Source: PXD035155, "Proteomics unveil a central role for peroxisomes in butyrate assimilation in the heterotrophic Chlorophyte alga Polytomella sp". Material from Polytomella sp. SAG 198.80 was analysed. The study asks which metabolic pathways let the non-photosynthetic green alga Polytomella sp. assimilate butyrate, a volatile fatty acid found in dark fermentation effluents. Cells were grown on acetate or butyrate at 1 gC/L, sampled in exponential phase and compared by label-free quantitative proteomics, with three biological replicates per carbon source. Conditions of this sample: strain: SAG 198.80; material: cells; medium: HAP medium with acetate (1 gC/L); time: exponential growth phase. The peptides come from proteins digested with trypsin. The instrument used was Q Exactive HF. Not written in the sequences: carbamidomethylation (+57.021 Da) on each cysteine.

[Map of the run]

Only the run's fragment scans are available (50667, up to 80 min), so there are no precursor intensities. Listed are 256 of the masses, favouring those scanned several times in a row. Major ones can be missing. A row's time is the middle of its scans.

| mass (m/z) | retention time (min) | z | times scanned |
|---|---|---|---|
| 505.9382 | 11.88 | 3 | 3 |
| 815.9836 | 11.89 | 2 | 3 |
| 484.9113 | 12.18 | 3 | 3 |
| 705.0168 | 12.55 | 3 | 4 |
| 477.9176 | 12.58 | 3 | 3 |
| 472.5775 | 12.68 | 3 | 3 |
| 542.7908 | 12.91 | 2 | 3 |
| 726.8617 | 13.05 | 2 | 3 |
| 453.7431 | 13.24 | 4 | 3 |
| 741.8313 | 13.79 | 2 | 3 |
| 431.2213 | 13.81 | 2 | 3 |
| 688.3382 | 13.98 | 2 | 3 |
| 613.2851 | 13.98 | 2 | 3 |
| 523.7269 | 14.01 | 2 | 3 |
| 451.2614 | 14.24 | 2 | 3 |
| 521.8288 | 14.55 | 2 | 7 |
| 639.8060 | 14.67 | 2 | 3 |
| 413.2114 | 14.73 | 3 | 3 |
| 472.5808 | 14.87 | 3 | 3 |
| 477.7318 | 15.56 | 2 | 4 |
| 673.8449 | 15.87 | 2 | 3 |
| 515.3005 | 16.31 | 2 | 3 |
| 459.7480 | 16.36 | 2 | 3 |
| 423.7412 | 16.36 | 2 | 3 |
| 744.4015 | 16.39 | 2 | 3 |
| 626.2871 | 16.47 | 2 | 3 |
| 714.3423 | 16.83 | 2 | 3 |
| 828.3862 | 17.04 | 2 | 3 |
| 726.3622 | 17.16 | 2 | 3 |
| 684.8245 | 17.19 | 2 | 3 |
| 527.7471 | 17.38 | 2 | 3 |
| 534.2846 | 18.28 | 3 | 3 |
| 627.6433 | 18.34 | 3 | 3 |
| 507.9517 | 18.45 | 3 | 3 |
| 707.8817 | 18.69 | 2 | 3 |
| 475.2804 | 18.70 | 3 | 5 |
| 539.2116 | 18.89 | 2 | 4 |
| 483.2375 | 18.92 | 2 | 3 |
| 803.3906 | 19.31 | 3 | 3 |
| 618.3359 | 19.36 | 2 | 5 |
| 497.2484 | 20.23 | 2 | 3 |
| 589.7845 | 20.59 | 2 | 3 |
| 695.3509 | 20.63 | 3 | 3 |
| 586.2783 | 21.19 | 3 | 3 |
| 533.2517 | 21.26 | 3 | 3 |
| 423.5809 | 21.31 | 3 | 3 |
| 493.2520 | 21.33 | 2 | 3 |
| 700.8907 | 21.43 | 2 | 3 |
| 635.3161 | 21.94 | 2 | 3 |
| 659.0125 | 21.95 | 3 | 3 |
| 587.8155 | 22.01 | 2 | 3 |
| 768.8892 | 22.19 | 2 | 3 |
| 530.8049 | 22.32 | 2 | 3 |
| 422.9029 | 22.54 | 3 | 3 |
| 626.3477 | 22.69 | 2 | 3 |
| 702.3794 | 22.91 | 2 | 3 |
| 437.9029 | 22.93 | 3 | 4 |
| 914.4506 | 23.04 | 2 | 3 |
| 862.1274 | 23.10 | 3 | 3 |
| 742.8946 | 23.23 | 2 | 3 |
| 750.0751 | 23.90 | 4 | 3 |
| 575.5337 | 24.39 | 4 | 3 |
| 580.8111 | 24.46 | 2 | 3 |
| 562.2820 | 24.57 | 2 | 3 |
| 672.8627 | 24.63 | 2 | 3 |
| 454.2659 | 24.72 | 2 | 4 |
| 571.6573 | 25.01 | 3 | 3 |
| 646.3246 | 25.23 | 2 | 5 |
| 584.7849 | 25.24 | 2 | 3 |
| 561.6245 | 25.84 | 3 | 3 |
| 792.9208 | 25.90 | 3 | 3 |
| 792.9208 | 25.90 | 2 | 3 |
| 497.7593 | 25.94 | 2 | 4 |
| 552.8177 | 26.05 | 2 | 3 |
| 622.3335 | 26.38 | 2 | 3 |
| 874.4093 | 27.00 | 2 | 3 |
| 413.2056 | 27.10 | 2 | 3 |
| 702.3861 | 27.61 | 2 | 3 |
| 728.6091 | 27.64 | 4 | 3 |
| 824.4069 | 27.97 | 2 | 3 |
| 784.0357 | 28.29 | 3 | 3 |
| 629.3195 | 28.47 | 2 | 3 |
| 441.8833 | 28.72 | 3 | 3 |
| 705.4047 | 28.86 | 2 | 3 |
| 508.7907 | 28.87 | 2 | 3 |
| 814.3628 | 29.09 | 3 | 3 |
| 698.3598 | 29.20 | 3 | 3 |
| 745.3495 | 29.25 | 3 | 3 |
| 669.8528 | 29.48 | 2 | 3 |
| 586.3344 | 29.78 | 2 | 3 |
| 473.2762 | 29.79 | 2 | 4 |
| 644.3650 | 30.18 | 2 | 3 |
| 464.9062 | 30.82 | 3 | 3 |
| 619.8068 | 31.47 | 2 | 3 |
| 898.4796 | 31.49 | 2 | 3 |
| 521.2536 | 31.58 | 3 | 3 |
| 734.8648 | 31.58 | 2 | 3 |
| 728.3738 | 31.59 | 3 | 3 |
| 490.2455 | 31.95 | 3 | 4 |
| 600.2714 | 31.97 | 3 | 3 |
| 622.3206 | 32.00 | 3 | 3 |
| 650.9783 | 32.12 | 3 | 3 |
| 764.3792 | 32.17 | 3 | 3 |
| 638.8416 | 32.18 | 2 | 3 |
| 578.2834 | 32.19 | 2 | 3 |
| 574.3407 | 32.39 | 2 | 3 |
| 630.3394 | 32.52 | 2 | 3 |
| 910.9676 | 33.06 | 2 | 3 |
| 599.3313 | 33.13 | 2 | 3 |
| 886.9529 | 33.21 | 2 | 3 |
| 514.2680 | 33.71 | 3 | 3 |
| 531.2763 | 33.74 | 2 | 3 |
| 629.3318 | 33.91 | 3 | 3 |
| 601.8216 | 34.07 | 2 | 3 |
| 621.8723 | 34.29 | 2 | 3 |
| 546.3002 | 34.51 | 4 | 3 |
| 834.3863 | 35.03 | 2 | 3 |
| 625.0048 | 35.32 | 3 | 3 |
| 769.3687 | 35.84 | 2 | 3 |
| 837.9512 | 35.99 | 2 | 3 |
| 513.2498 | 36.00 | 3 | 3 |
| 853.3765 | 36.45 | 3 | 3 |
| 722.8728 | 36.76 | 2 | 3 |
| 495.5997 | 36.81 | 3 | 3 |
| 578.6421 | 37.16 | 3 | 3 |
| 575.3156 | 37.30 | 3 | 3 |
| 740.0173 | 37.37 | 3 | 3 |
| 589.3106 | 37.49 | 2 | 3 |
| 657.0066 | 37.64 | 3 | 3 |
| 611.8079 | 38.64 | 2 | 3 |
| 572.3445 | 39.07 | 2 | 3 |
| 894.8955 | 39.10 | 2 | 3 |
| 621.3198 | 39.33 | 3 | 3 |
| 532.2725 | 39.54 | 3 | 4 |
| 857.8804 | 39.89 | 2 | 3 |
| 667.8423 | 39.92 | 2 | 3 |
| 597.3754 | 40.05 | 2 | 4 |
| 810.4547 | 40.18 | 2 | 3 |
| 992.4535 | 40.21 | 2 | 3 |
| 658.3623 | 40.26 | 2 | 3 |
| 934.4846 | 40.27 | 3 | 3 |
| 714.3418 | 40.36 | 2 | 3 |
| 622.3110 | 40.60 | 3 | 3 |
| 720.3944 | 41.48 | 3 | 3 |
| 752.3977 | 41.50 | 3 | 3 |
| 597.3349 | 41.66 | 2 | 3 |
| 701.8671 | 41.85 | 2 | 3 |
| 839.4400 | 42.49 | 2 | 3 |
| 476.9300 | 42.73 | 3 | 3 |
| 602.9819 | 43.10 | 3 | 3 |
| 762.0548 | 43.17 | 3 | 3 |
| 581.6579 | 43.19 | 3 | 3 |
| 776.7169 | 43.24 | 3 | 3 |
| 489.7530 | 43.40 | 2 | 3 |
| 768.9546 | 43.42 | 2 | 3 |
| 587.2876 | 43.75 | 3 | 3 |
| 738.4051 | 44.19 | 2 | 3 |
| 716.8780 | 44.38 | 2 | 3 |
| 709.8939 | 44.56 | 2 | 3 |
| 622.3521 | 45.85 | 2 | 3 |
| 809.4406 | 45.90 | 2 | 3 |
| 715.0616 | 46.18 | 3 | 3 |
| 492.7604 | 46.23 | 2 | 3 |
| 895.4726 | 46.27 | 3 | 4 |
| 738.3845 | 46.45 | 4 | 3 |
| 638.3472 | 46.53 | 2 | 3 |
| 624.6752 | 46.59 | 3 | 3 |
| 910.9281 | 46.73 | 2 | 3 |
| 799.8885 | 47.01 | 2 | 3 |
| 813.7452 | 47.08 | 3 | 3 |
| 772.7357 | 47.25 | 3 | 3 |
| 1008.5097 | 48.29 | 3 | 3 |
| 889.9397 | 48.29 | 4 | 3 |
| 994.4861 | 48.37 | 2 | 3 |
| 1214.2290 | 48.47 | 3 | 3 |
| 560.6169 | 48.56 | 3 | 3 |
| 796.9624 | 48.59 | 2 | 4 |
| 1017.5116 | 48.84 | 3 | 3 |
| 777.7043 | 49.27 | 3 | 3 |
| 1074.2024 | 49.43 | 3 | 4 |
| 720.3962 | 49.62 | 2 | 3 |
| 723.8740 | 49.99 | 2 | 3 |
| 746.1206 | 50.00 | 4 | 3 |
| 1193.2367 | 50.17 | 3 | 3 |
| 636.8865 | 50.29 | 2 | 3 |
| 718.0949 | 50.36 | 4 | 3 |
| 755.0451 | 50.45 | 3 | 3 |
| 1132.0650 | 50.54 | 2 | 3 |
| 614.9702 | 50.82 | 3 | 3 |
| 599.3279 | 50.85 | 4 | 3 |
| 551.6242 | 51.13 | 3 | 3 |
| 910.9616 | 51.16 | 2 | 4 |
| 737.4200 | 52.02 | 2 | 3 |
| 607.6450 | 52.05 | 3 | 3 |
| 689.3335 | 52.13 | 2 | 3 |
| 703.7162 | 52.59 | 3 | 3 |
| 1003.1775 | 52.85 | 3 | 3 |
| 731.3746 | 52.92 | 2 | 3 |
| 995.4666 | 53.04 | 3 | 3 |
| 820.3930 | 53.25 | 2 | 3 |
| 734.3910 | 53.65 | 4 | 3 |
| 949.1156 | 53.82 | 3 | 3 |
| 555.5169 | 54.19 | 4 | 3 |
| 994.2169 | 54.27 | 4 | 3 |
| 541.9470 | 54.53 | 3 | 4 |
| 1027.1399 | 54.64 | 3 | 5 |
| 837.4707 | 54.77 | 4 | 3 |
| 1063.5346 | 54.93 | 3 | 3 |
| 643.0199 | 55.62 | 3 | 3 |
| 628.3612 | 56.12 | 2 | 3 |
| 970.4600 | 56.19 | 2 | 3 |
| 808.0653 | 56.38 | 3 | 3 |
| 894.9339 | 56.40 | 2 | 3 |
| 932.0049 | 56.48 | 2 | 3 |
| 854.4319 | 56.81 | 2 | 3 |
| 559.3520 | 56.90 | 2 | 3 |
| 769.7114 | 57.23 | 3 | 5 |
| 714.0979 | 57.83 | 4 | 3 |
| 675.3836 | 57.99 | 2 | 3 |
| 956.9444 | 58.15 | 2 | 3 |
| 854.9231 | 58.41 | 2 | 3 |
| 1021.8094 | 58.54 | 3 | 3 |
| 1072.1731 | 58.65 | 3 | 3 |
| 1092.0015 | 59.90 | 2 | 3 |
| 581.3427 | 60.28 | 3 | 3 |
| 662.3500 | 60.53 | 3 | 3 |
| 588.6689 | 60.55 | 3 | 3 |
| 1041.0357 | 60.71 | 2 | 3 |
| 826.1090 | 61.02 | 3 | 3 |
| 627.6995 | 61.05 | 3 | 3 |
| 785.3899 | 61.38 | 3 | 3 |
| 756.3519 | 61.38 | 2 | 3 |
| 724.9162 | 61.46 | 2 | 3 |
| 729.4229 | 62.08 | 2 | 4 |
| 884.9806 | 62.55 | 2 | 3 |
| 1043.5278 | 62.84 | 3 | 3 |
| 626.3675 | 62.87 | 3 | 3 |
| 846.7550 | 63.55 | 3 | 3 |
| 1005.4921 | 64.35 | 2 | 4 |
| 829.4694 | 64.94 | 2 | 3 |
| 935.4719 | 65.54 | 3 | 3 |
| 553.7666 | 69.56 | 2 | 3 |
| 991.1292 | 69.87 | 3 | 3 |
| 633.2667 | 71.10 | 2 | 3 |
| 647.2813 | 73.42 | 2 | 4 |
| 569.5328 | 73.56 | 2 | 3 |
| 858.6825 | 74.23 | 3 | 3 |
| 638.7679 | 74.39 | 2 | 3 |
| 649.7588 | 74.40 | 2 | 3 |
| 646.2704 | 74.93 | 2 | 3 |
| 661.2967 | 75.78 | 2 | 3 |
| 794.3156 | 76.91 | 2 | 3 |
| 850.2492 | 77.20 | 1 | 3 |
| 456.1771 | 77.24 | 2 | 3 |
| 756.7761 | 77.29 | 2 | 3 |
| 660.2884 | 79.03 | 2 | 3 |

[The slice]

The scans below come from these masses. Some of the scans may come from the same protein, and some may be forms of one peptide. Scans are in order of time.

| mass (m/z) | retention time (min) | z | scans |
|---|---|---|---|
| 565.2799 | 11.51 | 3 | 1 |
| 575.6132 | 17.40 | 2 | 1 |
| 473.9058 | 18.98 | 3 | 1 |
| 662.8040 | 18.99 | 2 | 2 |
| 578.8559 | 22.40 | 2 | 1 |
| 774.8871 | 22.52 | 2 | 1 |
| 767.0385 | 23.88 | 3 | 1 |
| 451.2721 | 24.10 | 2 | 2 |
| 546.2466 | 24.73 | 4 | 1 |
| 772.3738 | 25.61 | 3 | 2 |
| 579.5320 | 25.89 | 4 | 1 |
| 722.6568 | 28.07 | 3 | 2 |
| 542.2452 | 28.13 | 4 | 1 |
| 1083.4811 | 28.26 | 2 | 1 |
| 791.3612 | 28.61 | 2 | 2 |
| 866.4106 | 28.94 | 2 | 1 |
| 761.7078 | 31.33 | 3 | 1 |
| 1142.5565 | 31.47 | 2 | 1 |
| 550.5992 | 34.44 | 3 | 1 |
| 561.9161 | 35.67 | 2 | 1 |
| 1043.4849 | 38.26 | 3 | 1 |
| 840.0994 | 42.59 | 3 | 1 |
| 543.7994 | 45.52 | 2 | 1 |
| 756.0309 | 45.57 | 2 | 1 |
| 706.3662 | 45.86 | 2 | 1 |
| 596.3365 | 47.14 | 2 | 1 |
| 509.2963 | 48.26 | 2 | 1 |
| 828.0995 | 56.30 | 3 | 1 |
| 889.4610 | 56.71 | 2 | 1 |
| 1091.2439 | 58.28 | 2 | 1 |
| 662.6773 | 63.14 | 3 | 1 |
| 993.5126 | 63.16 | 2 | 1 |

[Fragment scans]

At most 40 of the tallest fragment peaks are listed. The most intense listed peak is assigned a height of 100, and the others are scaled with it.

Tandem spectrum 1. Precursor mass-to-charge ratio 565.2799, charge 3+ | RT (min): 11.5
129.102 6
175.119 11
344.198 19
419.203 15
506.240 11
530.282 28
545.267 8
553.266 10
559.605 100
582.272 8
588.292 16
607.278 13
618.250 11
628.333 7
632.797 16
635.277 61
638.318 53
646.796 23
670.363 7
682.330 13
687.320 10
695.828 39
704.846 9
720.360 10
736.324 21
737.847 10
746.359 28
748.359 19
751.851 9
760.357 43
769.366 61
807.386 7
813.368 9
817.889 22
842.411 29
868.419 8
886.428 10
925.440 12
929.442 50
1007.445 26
Peak labels:
175.119: y1
344.198: y5^2
419.203: b3
506.240: b4
530.282: y9^2
559.605: parent-NH3^3
582.272: b10^2
618.250: b5-NH3
635.277: b5
638.318: y11^2
646.796: b11^2
670.363: y5-NH3
687.320: b12-H2O^2
695.828: y12^2
748.359: b6
751.851: b13-NH3^2
760.357: b13^2
769.366: y13^2
842.411: y7-NH3
929.442: y8-NH3
1007.445: b9
Call: RFDSELSGDREVQR, very high, 99%

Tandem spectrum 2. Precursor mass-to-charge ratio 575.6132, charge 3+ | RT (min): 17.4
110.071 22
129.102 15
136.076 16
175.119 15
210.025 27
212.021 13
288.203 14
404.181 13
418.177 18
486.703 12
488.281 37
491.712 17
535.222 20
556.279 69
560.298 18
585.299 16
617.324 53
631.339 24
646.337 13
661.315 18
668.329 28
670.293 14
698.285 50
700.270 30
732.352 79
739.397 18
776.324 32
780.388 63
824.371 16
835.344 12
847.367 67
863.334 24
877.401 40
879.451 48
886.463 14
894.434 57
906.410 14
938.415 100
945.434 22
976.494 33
Peak labels:
136.076: imm. Y
175.119: y1
488.281: y4
617.324: y5
668.329: y12^2
780.388: y6
877.401: y7-NH3
894.434: y7
Call: KM[Oxidation]NVAGDVNYEELAR, high, 90%

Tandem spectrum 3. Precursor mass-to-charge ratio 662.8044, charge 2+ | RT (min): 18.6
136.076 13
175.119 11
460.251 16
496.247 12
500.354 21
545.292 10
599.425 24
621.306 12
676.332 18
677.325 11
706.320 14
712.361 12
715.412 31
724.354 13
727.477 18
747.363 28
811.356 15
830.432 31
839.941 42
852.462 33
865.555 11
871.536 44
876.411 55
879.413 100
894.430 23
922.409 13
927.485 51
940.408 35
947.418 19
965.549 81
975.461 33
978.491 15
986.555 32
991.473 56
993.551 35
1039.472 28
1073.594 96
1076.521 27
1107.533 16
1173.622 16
Peak labels: nothing assigned
Call: not identified

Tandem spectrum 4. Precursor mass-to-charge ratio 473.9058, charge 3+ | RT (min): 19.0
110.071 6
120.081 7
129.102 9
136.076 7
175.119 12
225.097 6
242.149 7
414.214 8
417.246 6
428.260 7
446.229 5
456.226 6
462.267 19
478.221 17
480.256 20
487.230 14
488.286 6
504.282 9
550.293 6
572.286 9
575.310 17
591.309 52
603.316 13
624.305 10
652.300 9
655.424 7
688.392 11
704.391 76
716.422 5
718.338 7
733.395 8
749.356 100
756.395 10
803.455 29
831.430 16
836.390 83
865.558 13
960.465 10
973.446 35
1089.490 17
Peak labels:
175.119: y1
417.246: y3
488.286: y4
603.316: y5
718.338: y6
831.430: y7
960.465: y8
1089.490: y9
Call: ISKEELDDALER via the M+2 peak, high, 90%

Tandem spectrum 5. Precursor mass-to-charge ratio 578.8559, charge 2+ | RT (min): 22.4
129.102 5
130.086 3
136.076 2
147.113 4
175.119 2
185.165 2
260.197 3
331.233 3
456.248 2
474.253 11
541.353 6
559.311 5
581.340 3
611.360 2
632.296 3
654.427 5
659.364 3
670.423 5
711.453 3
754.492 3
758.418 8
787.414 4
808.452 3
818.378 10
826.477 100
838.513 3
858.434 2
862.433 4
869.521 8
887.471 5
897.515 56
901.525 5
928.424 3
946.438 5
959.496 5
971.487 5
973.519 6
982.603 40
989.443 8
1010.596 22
Peak labels:
129.102: y1-H2O
130.086: y1-NH3
147.113: y1
260.197: y2
331.233: y3
654.427: b6
711.453: b7
826.477: b8
869.521: a9
897.515: b9
901.525: y9
982.603: a10
1010.596: b10
Call: VRVSVLGDALK, very high, 99%

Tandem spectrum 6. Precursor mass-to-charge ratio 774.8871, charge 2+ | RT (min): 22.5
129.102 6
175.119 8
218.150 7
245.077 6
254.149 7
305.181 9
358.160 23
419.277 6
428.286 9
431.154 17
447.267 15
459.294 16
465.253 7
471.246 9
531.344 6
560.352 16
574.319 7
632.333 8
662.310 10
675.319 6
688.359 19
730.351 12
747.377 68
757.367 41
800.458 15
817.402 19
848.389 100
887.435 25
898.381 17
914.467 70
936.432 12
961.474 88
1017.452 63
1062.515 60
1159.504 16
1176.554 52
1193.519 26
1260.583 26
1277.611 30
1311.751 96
Peak labels:
129.102: y1-H2O
218.150: y2
254.149: b3-H2O
459.294: y5
574.319: y6
688.359: y7
730.351: y14-H2O^2
848.389: y8
961.474: y9
1062.515: y10
1176.554: y11
1260.583: b12
1277.611: y12
Call: ASITNTLCNDGLAAK, very high, 99%

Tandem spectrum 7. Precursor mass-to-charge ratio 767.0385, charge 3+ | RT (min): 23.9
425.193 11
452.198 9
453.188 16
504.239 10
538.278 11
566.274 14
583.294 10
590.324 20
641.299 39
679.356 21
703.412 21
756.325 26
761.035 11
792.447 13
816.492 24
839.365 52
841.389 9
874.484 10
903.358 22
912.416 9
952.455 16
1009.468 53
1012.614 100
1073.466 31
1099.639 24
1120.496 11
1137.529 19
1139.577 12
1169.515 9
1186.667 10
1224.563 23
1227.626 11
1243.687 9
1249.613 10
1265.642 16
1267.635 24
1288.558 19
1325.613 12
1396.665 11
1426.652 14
Peak labels:
452.198: b4-H2O
453.188: b4-NH3
504.239: y4
566.274: b5-NH3
583.294: b5
641.299: y5
679.356: b6-NH3
756.325: y6
761.035: parent-H2O^3
792.447: b7-NH3
839.365: y7-CH4SO
903.358: y7
1009.468: y9-CH4SO
1073.466: y9
1137.529: y10-CH4SO
1224.563: y11-CH4SO
1288.558: y11
1325.613: y12-CH4SO
1426.652: y13-CH4SO
Call: QFGHIILTTSQGIM[Oxidation]DHEEAR, high, 90%
Likely interfering peptide: HEQGEIFAAEGFAK (2+, m/z 767.37): b8 912.416, y11 1139.577, b11 1169.515, y12 1267.635, y13 1396.665

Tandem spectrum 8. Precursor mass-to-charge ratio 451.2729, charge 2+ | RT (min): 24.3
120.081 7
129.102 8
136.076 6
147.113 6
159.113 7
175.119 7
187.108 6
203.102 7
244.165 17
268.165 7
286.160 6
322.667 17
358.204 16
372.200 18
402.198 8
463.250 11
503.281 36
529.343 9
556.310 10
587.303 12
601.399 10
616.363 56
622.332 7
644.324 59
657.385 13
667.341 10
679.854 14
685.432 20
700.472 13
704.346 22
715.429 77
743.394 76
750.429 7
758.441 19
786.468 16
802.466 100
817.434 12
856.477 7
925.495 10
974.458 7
Peak labels:
129.102: y1-H2O
147.113: y1
159.113: a2
187.108: b2
268.165: b3-H2O
503.281: y5
616.363: y6
715.429: y7
802.466: y8
Call: VSVLGDALK, very high, 99%

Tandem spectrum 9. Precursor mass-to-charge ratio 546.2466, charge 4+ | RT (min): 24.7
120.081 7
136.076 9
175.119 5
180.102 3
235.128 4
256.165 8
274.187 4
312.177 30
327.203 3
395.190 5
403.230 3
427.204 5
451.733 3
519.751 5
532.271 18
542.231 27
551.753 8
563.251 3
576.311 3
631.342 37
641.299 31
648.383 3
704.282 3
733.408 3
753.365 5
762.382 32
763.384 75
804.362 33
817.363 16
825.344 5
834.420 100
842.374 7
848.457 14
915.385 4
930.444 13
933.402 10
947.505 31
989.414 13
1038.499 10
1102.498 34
Peak labels:
120.081: imm. F
136.076: imm. Y
175.119: y1
312.177: y2
427.204: y3
542.231: y4
551.753: b10^2
641.299: y5
753.365: b7-CH4SO
804.362: y6
817.363: b7
915.385: y7-H2O
930.444: b8
933.402: y7
1038.499: b10-CH4SO
1102.498: b10
Call: LM[Oxidation]QAHGYIGDFEYVDDHR, very high, 99%
Likely interfering peptide: AALAMVEEVR (2+, m/z 544.79): b3 256.165, y2 274.187, b4 327.203, y3 403.230, y4 532.271, y5 631.342, y6 762.382

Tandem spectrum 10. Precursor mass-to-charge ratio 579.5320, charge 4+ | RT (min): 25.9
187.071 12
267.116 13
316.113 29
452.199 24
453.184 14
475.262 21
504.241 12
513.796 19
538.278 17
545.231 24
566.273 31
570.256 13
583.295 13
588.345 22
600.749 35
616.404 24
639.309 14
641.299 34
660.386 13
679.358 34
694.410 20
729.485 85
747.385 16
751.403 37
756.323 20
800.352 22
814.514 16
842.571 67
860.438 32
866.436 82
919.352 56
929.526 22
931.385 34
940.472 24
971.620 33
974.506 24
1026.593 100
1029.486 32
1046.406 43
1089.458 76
Peak labels:
452.199: b4-H2O
453.184: b4-NH3
504.241: y4
545.231: y9^2
566.273: b5-NH3
583.295: b5
600.749: y10-NH3^2
641.299: y5
679.358: b6-NH3
756.323: y6
919.352: y7
1089.458: y9
Call: QFGHIILTTSQGIM[Dioxidation]DHEEAR, low, 40%

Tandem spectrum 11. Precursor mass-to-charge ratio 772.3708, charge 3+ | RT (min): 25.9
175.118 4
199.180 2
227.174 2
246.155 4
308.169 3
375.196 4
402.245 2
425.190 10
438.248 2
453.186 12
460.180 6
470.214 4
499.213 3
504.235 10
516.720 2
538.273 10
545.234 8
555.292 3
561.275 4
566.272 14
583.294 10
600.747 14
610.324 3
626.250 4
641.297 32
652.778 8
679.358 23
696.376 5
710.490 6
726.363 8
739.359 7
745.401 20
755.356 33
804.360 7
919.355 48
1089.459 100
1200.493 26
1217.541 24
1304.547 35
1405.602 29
Against scan 7, the neutral mass is about 16.00 Da heavier. Recurring here: scan 7's b5, y4 and y5. Moved by the same mass: scan 7's y7 to 919.355, y9 to 1089.459, y11 to 1304.547.
Peak labels:
175.118: y1
199.180: II-CO internal
227.174: II internal
246.155: y2
308.169: GHI internal
375.196: y3
453.186: b4-NH3
460.180: y7^2
470.214: b4
504.235: y4
516.720: y8^2
545.234: y9^2
566.272: b5-NH3
583.294: b5
600.747: y10-NH3^2
641.297: y5
652.778: y11^2
679.358: b6-NH3
696.376: b6
919.355: y7
1089.459: y9
1200.493: y10-NH3
1304.547: y11
1405.602: y12
Call: QFGHIILTTSQGIM[Dioxidation]DHEEAR, moderate, 80%

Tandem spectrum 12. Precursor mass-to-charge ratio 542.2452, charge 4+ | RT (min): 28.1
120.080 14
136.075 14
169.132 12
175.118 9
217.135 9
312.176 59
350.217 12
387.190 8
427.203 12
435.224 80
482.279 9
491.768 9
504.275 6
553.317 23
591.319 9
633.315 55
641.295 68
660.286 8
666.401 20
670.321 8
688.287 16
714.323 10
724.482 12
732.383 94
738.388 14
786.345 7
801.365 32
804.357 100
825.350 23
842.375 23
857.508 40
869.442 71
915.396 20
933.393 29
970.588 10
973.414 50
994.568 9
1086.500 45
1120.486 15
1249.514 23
Compared with scan 9, the neutral mass is about 16.01 Da lighter. Shared peaks include that scan's y1, y2, y3, y5, y6 and y7. Moved by the same mass: scan 9's b7 to 801.365, b10 to 1086.500.
Peak labels:
120.080: imm. F
136.075: imm. Y
175.118: y1
217.135: a2
312.176: y2
427.203: y3
641.295: y5
786.345: y6-H2O
801.365: b7
804.357: y6
915.396: y7-H2O
933.393: y7
1086.500: b10
Call: LMQAHGYIGDFEYVDDHR, high, 90%

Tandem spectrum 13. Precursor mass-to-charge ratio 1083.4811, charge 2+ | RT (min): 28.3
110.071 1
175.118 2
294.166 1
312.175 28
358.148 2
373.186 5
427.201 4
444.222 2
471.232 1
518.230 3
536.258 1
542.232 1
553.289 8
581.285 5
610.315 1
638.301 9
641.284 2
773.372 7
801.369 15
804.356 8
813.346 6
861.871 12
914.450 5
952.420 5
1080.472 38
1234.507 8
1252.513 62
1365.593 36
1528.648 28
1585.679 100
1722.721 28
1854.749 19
Same neutral mass as scan 12, in a different charge state and at about the same time. The peaks in common include scan 12's b7, y1, y2, y3 and y6.
Peak labels:
110.071: imm. H
175.118: y1
294.166: y2-H2O
312.175: y2
358.148: HGY internal
373.186: b3
427.201: y3
444.222: b4
471.232: HGYI internal
542.232: y4
553.289: a5
581.285: b5
638.301: b6
773.372: a7
801.369: b7
804.356: y6
861.871: y14^2
914.450: b8
952.420: y16-H2O^2
1080.472: y8
1234.507: y10-H2O
1252.513: y10
1365.593: y11
1528.648: y12
1585.679: y13
1722.721: y14
Call: LMQAHGYIGDFEYVDDHR, very high, 99%

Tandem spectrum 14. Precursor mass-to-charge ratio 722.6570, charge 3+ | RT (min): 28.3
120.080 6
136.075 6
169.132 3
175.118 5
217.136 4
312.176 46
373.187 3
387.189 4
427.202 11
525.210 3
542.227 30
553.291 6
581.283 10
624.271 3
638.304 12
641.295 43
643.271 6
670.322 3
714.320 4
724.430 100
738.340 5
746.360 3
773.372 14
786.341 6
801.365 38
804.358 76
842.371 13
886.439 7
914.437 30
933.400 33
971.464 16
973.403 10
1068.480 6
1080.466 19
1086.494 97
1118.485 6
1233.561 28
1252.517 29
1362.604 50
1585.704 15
Same neutral mass as scan 13, at another charge and at about the same time. The peaks in common include scan 13's b7, y1, y2, y3, y4, y6, y8 and y10.
Peak labels:
120.080: imm. F
136.075: imm. Y
175.118: y1
217.136: a2
312.176: y2
373.187: b3
427.202: y3
542.227: y4
553.291: a5
581.283: b5
624.271: y5-NH3
638.304: b6
641.295: y5
773.372: a7
786.341: y6-H2O
801.365: b7
804.358: y6
933.400: y7
971.464: b9
1068.480: b10-H2O
1080.466: y8
1086.494: b10
1233.561: b11
1252.517: y10
1362.604: b12
Call: LMQAHGYIGDFEYVDDHR, very high, 99%

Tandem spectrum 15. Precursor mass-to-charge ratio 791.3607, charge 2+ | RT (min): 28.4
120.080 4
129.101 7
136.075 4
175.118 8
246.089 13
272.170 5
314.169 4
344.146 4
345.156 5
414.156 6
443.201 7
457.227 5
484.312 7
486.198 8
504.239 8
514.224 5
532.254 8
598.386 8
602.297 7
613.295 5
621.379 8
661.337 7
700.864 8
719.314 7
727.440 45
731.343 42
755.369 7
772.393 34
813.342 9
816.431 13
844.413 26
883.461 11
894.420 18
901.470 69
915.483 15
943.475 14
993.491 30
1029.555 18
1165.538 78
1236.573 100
Peak labels:
136.075: imm. Y
175.118: y1
246.089: b2
314.169: ELA internal
345.156: b3
894.420: y7
993.491: y8
1165.538: y10
1236.573: y11
Call: MNVAGDVNYEELAR via the M+1 peak, high, 85%

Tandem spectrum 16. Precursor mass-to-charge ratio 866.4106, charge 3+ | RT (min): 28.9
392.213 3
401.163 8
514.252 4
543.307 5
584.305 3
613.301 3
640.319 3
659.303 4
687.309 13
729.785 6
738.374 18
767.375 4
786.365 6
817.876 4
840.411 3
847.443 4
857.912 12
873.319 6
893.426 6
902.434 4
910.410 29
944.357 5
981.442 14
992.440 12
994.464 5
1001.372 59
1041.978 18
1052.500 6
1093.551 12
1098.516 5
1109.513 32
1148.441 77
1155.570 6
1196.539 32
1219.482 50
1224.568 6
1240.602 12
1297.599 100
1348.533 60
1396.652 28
Peak labels:
401.163: b4
514.252: b5
613.301: b6
738.374: y6
767.375: y15^2
817.876: y16^2
910.410: y8
981.442: y9
992.440: y19^2
994.464: b20-H2O^2
1041.978: y20^2
1052.500: y10
1098.516: y21^2
1109.513: y11
1196.539: y12
1297.599: y13
1396.652: y14
Call: AAEEIVYGETHVTSGAAGDFTEVSR via the M+1 peak, very high, 99%

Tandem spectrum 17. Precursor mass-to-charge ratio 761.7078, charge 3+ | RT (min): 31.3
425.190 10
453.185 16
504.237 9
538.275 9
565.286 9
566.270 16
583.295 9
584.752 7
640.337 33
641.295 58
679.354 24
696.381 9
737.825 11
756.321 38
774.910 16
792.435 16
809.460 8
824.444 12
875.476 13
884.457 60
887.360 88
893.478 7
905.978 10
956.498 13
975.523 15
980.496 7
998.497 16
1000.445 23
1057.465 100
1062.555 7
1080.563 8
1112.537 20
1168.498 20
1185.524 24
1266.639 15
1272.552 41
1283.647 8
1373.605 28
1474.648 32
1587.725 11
Relative to scan 7, the neutral mass is about 15.99 Da lighter. The peaks in common include that scan's b5, y4, y5 and y6. Shifted by that mass: that scan's y7 to 887.360, y9 to 1057.465, y11 to 1272.552.
Peak labels:
453.185: b4-NH3
504.237: y4
565.286: b5-H2O
566.270: b5-NH3
583.295: b5
584.752: y10-NH3^2
641.295: y5
679.354: b6-NH3
696.381: b6
737.825: y13^2
756.321: y6
792.435: b7-NH3
809.460: b7
887.360: y7
893.478: b8-NH3
1000.445: y8
1057.465: y9
1168.498: y10-NH3
1185.524: y10
1266.639: b12-NH3
1272.552: y11
1373.605: y12
1474.648: y13
1587.725: y14
Call: QFGHIILTTSQGIMDHEEAR, very high, 99%

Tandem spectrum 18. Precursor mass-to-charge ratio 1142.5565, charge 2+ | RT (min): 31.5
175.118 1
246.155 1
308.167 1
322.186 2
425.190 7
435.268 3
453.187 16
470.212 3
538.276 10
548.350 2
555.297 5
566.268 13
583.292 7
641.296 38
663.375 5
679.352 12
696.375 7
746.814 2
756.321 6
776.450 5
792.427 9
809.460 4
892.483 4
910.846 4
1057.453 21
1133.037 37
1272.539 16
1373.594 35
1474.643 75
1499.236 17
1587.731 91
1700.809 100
Peak labels:
175.118: y1
246.155: y2
308.167: GHI internal
453.187: b4-NH3
470.212: b4
555.297: a5
566.268: b5-NH3
583.292: b5
641.296: y5
679.352: b6-NH3
696.375: b6
756.321: y6
792.427: b7-NH3
809.460: b7
892.483: b8-H2O
1057.453: y9
1133.037: parent-H2O^2
1272.539: y11
1373.594: y12
1474.643: y13
1587.731: y14
1700.809: y15
Call: QFGHIILTTSQGIMDHEEAR via the M+1 peak, very high, 99%

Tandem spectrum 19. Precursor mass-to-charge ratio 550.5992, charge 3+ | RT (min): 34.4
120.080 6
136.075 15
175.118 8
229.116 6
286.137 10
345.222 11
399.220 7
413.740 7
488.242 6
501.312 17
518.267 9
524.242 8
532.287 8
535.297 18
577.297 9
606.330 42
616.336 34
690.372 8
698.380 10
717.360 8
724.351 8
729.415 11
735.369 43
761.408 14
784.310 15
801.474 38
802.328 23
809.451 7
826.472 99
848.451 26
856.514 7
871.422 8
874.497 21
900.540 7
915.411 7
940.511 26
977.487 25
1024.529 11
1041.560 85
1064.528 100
Peak labels:
136.075: imm. Y
175.118: y1
229.116: DL internal
286.137: DLG internal
345.222: y3
518.267: y4-NH3
535.297: y4
606.330: y5
717.360: y6-H2O
735.369: y6
784.310: b7-H2O
802.328: b7
848.451: y7
915.411: b8
977.487: y8
1064.528: y9
Call: YDLGHSEIEAW[Trp->Kynurenin]VAR, high, 90%

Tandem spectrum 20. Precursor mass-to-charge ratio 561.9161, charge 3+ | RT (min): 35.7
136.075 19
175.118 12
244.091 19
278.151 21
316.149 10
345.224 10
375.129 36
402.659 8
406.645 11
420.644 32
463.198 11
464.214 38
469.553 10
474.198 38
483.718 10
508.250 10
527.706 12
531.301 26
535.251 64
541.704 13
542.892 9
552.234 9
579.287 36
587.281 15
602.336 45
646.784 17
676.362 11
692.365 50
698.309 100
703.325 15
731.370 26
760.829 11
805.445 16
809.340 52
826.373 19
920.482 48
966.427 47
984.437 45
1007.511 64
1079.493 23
Peak labels:
136.075: imm. Y
175.118: y1
345.224: y3
420.644: b7^2
531.301: y4
541.704: b9^2
602.336: y5
646.784: y11^2
703.325: y12^2
731.370: y6
760.829: y13^2
Call: YDLGHSEIEAWVAR with a calcium ion in place of two protons (+37.947 Da) (unlocalised), high, 90%

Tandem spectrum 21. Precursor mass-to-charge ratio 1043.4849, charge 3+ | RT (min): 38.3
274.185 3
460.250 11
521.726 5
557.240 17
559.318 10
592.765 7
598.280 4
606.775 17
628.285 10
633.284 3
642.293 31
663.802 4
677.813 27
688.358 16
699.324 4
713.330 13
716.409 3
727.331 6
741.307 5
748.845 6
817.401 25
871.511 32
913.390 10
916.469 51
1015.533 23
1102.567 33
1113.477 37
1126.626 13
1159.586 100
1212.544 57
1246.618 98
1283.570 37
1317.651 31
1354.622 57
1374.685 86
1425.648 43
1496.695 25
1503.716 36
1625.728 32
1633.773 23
Peak labels:
274.185: y2
460.250: y4
521.726: b9^2
557.240: b10^2
559.318: y5
606.775: b11^2
633.284: b12-H2O^2
642.293: b12^2
677.813: b13^2
688.358: y6
713.330: b14^2
727.331: b6
748.845: b15^2
817.401: y7
913.390: b8
916.469: y8
1015.533: y9
1102.567: y10
1113.477: b10
1159.586: y11
1212.544: b11
1246.618: y12
1283.570: b12
1317.651: y13
1354.622: b13
1374.685: y14
1425.648: b14
1496.695: b15
1503.716: y15
1625.728: b16
Call: DTRPQEGEEAVAAAAEEGASGSVVEEVGEVR, very high, 99%

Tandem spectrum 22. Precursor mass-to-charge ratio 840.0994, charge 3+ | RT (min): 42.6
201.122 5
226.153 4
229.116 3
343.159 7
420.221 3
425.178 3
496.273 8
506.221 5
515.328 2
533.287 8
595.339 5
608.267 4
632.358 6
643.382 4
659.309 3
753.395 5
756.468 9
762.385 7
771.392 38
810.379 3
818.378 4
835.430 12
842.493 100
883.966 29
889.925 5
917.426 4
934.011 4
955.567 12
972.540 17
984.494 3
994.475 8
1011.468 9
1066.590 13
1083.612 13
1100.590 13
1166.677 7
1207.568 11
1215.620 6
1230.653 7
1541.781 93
Peak labels:
201.122: a2
226.153: PK internal
229.116: b2
343.159: b3
425.178: NYF internal
506.221: b4
515.328: y4
643.382: y5
756.468: y6
762.385: y14-H2O^2
771.392: y14^2
883.966: y16^2
972.540: y8
1100.590: y9
1215.620: y10
1541.781: y14
Call: DINYFVPKPGATDQSELQLLNR, very high, 99%

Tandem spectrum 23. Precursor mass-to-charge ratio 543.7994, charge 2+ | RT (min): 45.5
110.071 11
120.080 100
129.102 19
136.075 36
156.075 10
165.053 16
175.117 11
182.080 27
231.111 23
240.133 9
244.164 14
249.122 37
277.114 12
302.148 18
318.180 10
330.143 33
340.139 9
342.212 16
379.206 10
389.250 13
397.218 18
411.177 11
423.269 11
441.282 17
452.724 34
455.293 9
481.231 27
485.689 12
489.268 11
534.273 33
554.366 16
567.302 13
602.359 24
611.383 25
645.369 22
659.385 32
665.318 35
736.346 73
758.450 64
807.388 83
Peak labels:
120.080: imm. F
129.102: a2
136.075: imm. Y
182.080: y1
318.180: LGF internal
342.212: b4
423.269: b5-H2O
441.282: b5
554.366: b6
611.383: b7
758.450: b8
Call: VGGKVLGFFY, high, 95%

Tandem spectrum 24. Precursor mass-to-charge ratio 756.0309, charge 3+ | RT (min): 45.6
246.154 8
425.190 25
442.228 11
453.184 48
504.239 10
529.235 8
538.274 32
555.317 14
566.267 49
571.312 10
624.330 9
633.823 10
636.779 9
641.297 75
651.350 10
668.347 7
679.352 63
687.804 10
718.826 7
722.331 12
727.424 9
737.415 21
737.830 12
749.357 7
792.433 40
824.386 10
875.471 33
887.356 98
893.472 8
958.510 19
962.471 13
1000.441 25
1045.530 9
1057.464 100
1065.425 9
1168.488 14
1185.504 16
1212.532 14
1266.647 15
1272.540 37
Against scan 17, this peptide measures about 17.03 Da lighter. The peaks in common include that scan's y4, y5, y7, y8, y9, y11 and y13^2. Shifted by that mass: that scan's b5 to 566.267, b6 to 679.352, b7 to 792.433.
Peak labels:
246.154: y2
425.190: a4
453.184: b4
504.239: y4
529.235: y9^2
538.274: a5
566.267: b5
633.823: b12^2
636.779: y11^2
641.297: y5
679.352: b6
737.830: y13^2
792.433: b7
875.471: b8-H2O
887.356: y7
893.472: b8
1000.441: y8
1057.464: y9
1168.488: y10-NH3
1266.647: b12
1272.540: y11
Call: [Gln->pyro-Glu]-QFGHIILTTSQGIMDHEEAR, very high, 99%

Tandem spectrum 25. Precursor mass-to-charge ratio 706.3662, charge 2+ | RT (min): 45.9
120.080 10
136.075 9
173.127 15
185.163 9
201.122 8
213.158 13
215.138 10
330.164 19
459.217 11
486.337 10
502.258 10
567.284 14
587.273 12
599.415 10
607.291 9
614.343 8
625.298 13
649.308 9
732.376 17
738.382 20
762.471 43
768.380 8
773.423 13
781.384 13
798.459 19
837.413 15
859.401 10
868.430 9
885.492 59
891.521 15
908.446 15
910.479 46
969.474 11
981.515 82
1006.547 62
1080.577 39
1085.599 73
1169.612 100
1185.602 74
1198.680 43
Peak labels:
136.075: imm. Y
215.138: a2
486.337: y4
599.415: y5
762.471: y6
891.521: y7
1006.547: y8
1169.612: y9
Call: ELYDEYLVIVR, high, 90%

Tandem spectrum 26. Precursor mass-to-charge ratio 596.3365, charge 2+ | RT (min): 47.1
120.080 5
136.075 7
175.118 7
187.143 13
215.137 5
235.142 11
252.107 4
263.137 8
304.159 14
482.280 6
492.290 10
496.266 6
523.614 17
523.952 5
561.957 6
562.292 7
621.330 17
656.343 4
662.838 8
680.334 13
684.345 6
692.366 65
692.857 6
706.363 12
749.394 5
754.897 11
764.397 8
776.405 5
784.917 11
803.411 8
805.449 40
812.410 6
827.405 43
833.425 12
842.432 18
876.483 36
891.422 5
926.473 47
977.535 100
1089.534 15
Peak labels:
120.080: imm. F
175.118: y1
187.143: a2
215.137: b2
492.290: y4
621.330: y5
692.366: y6
805.449: y7
876.483: y8
977.535: y9
Call: TLTALAEVFAR, very high, 99%

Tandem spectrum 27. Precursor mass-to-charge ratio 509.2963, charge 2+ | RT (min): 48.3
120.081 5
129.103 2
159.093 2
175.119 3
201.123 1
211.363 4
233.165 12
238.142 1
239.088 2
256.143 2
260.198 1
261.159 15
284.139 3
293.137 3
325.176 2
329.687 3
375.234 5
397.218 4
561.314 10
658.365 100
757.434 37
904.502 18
Peak labels:
120.081: imm. F
159.093: imm. W
175.119: y1
201.123: LS internal
233.165: a2
256.143: PW-CO internal
261.159: b2
284.139: PW internal
329.687: y5^2
375.234: y3
561.314: y4
658.365: y5
757.434: y6
904.502: y7
Call: IFVPWLSR, very high, 99%

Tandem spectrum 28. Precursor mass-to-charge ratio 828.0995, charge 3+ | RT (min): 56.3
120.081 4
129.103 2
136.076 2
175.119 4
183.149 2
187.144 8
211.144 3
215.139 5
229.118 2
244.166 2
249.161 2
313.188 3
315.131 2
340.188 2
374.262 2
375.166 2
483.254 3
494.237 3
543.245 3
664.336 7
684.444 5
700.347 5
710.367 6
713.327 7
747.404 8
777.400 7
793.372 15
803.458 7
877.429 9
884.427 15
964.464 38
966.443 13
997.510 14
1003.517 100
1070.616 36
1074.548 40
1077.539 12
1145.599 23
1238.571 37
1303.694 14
Peak labels:
120.081: imm. F
175.119: y1
183.149: IP-CO internal
211.144: IP internal
229.118: DL internal
483.254: PSGVAA internal
664.336: y5
793.372: y6
884.427: b9
997.510: b10
1003.517: y8
1074.548: y9
1145.599: y10
Call: LGVAEGDLEIPSGVAAPLEFNLDR, high, 90%

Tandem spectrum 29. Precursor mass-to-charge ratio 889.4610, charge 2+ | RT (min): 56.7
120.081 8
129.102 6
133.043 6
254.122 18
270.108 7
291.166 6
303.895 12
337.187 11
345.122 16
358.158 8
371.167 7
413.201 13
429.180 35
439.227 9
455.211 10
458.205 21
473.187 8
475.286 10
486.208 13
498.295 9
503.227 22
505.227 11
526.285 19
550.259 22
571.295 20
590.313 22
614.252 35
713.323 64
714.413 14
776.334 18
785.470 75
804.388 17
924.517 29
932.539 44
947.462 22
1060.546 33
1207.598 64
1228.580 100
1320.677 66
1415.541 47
Peak labels:
120.081: imm. F
129.102: y1-H2O
133.043: imm. C(cam)
291.166: y3
345.122: b3
358.158: IDE internal
458.205: b4
473.187: DEID internal
475.286: y5
505.227: FIDE internal
571.295: b5
590.313: y6
947.462: y9
1060.546: y10
1207.598: y11
Call: SPCIIFIDEIDAIGSK, very high, 99%

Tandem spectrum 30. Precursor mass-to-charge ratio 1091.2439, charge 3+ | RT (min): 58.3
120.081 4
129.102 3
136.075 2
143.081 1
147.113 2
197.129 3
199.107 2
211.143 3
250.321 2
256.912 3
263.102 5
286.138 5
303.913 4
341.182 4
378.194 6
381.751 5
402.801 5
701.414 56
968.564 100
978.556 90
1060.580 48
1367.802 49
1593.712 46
Peak labels:
120.081: imm. F
129.102: y1-H2O
136.075: imm. Y
143.081: b2
147.113: y1
197.129: VP internal
211.143: PI internal
263.102: FD internal
286.138: GLD internal
378.194: y4
701.414: y7
968.564: y10
978.556: y20^2
1367.802: y14
Call: AAFDNTGLDFVYPYGATVSALKPAVPILSSGK via the M+2 peak, low, 55%

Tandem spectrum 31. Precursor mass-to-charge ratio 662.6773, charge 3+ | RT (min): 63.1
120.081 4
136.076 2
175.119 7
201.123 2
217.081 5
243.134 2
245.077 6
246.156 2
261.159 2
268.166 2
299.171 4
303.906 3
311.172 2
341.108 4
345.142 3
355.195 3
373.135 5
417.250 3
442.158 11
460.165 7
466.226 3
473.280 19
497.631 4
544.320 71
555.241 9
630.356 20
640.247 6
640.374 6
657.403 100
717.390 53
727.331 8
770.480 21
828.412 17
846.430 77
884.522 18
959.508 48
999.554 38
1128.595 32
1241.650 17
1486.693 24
Peak labels:
175.119: y1
201.123: SI internal
217.081: a2
243.134: IE internal
245.077: b2
246.156: y2
299.171: LAN internal
345.142: a3
373.135: b3
442.158: b4-H2O
460.165: b4
473.280: y4
544.320: y5
555.241: b5-H2O
640.374: y6-NH3
657.403: y6
727.331: b7-H2O
770.480: y7
884.522: y8
999.554: y9
1128.595: y10
Call: DEQSITAIEDNLLANLAR, very high, 99%

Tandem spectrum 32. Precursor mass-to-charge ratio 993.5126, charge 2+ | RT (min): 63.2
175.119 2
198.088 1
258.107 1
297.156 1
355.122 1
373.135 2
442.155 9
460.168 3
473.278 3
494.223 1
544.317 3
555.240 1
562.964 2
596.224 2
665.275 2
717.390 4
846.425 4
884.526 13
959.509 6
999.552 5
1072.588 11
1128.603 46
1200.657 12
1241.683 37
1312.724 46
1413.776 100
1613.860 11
The same neutral mass as scan 31, in a different charge state and at about the same time. Recurring here: that scan's b3, b4, y1, y4, y5, y8, y9 and y10.
Peak labels:
175.119: y1
258.107: EQ internal
355.122: b3-H2O
373.135: b3
442.155: b4-H2O
460.168: b4
473.278: y4
544.317: y5
555.240: b5-H2O
884.526: y8
999.552: y9
1128.603: y10
1241.683: y11
1312.724: y12
1413.776: y13
1613.860: y15
Call: DEQSITAIEDNLLANLAR, very high, 99%

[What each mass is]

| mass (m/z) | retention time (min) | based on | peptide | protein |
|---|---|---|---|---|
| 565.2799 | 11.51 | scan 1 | RFDSELSGDREVQR | AAA+ ATPase domain-containing protein (A0A7S0VM72) |
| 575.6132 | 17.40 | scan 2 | KM[Oxidation]NVAGDVNYEELAR | AAA+ ATPase domain-containing protein (A0A7S0VM72) |
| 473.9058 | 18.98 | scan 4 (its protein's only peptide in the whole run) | ISKEELDDALER via the M+2 peak | AAA+ ATPase domain-containing protein (A0A7S0UTL0) (rests on one peptide) |
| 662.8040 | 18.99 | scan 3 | unknown | - |
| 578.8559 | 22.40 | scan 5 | VRVSVLGDALK | 30S ribosomal protein S8, chloroplastic (A0A7S0YBE7) |
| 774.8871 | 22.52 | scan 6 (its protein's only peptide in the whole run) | ASITNTLCNDGLAAK | Uncharacterized protein (A0A7S0YF39) (rests on one peptide) |
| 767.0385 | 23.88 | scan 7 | QFGHIILTTSQGIM[Oxidation]DHEEAR | 30S ribosomal protein S8, chloroplastic (A0A7S0YBE7) |
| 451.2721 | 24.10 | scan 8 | VSVLGDALK | 30S ribosomal protein S8, chloroplastic (A0A7S0YBE7) |
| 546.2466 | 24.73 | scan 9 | LM[Oxidation]QAHGYIGDFEYVDDHR | 30S ribosomal protein S8, chloroplastic (A0A7S0YBE7) |
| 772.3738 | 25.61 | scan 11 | QFGHIILTTSQGIM[Dioxidation]DHEEAR (uncertain) | 30S ribosomal protein S8, chloroplastic (A0A7S0YBE7), if the peptide is right |
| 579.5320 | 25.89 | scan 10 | QFGHIILTTSQGIM[Dioxidation]DHEEAR (only a guess) | 30S ribosomal protein S8, chloroplastic (A0A7S0YBE7), if the peptide is right |
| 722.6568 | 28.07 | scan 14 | LMQAHGYIGDFEYVDDHR | 30S ribosomal protein S8, chloroplastic (A0A7S0YBE7) |
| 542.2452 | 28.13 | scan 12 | LMQAHGYIGDFEYVDDHR | 30S ribosomal protein S8, chloroplastic (A0A7S0YBE7) |
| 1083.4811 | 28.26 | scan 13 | LMQAHGYIGDFEYVDDHR | 30S ribosomal protein S8, chloroplastic (A0A7S0YBE7) |
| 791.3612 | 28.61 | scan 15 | MNVAGDVNYEELAR via the M+1 peak | AAA+ ATPase domain-containing protein (A0A7S0VM72) |
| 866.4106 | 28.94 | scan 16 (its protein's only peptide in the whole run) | AAEEIVYGETHVTSGAAGDFTEVSR via the M+1 peak | AAA+ ATPase domain-containing protein (A0A7S0UTL0) (rests on one peptide) |
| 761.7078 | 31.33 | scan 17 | QFGHIILTTSQGIMDHEEAR | 30S ribosomal protein S8, chloroplastic (A0A7S0YBE7) |
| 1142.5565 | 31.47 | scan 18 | QFGHIILTTSQGIMDHEEAR via the M+1 peak | 30S ribosomal protein S8, chloroplastic (A0A7S0YBE7) |
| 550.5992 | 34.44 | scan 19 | YDLGHSEIEAW[Trp->Kynurenin]VAR | 30S ribosomal protein S8, chloroplastic (A0A7S0YBE7) |
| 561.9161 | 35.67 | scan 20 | YDLGHSEIEAWVAR + a calcium ion in place of two protons (+37.947 Da) (site open) | 30S ribosomal protein S8, chloroplastic (A0A7S0YBE7) |
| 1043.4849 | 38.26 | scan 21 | DTRPQEGEEAVAAAAEEGASGSVVEEVGEVR | 26S proteasome regulatory subunit RPN2 C-terminal domain-containing protein (A0A7S0Y936) |
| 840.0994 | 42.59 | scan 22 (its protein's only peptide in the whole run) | DINYFVPKPGATDQSELQLLNR | ABC transporter domain-containing protein (A0A6U0YCP6) (rests on one peptide) |
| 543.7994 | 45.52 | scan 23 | VGGKVLGFFY | 30S ribosomal protein S8, chloroplastic (A0A7S0YBE7) |
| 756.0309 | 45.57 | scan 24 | [Gln->pyro-Glu]-QFGHIILTTSQGIMDHEEAR | 30S ribosomal protein S8, chloroplastic (A0A7S0YBE7) |
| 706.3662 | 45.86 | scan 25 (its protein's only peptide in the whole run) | ELYDEYLVIVR | Uncharacterized protein (A0A7S0VNK4) (rests on one peptide) |
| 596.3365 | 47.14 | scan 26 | TLTALAEVFAR | Mitochondrial chaperone BCS1-like ATPase lid domain-containing protein (A0A7S0UVA8) |
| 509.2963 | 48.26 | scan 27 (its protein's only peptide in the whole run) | IFVPWLSR | Phospholipase B-like (A0A7S0VQQ8) (rests on one peptide) |
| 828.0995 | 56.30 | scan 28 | LGVAEGDLEIPSGVAAPLEFNLDR | CAF17 C-terminal domain-containing protein (A0A7S0V6Q6) |
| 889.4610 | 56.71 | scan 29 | SPCIIFIDEIDAIGSK | AAA+ ATPase domain-containing protein (A0A7S0VM72) |
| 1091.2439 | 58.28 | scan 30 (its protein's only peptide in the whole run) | AAFDNTGLDFVYPYGATVSALKPAVPILSSGK via the M+2 peak (uncertain) | ABC-type uncharacterized transport system domain-containing protein (A0A7S0UQY0), if the peptide is right (rests on one peptide) |
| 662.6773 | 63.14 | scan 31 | DEQSITAIEDNLLANLAR | MalT-like TPR region domain-containing protein (A0A7S0YML5) |
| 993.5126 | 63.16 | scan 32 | DEQSITAIEDNLLANLAR | MalT-like TPR region domain-containing protein (A0A7S0YML5) |

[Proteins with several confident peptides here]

- Scans 1, 2, 15 and 29: 4 peptides of AAA+ ATPase domain-containing protein (PPAR00522_LOCUS22098, A0A7S0VM72, Polytomella parva). These scans cover residues 266-295 and 359-373 of its 395 residues.
- Scans 4 and 16: 2 peptides of AAA+ ATPase domain-containing protein (PPAR00522_LOCUS4364, A0A7S0UTL0, Polytomella parva). These scans cover residues 264-275 and 361-385 of its 414 residues.
- Scans 5, 7, 8, 9, 12, 13, 14, 17, 18, 19, 20, 23 and 24: 6 peptides of 30S ribosomal protein S8, chloroplastic (PPAR00522_LOCUS7268, A0A7S0YBE7, Polytomella parva). These scans cover residues 2-12, 40-57, 79-92, 98-117 and 121-130 of its 130 residues. Scans 10 and 11 may belong here too.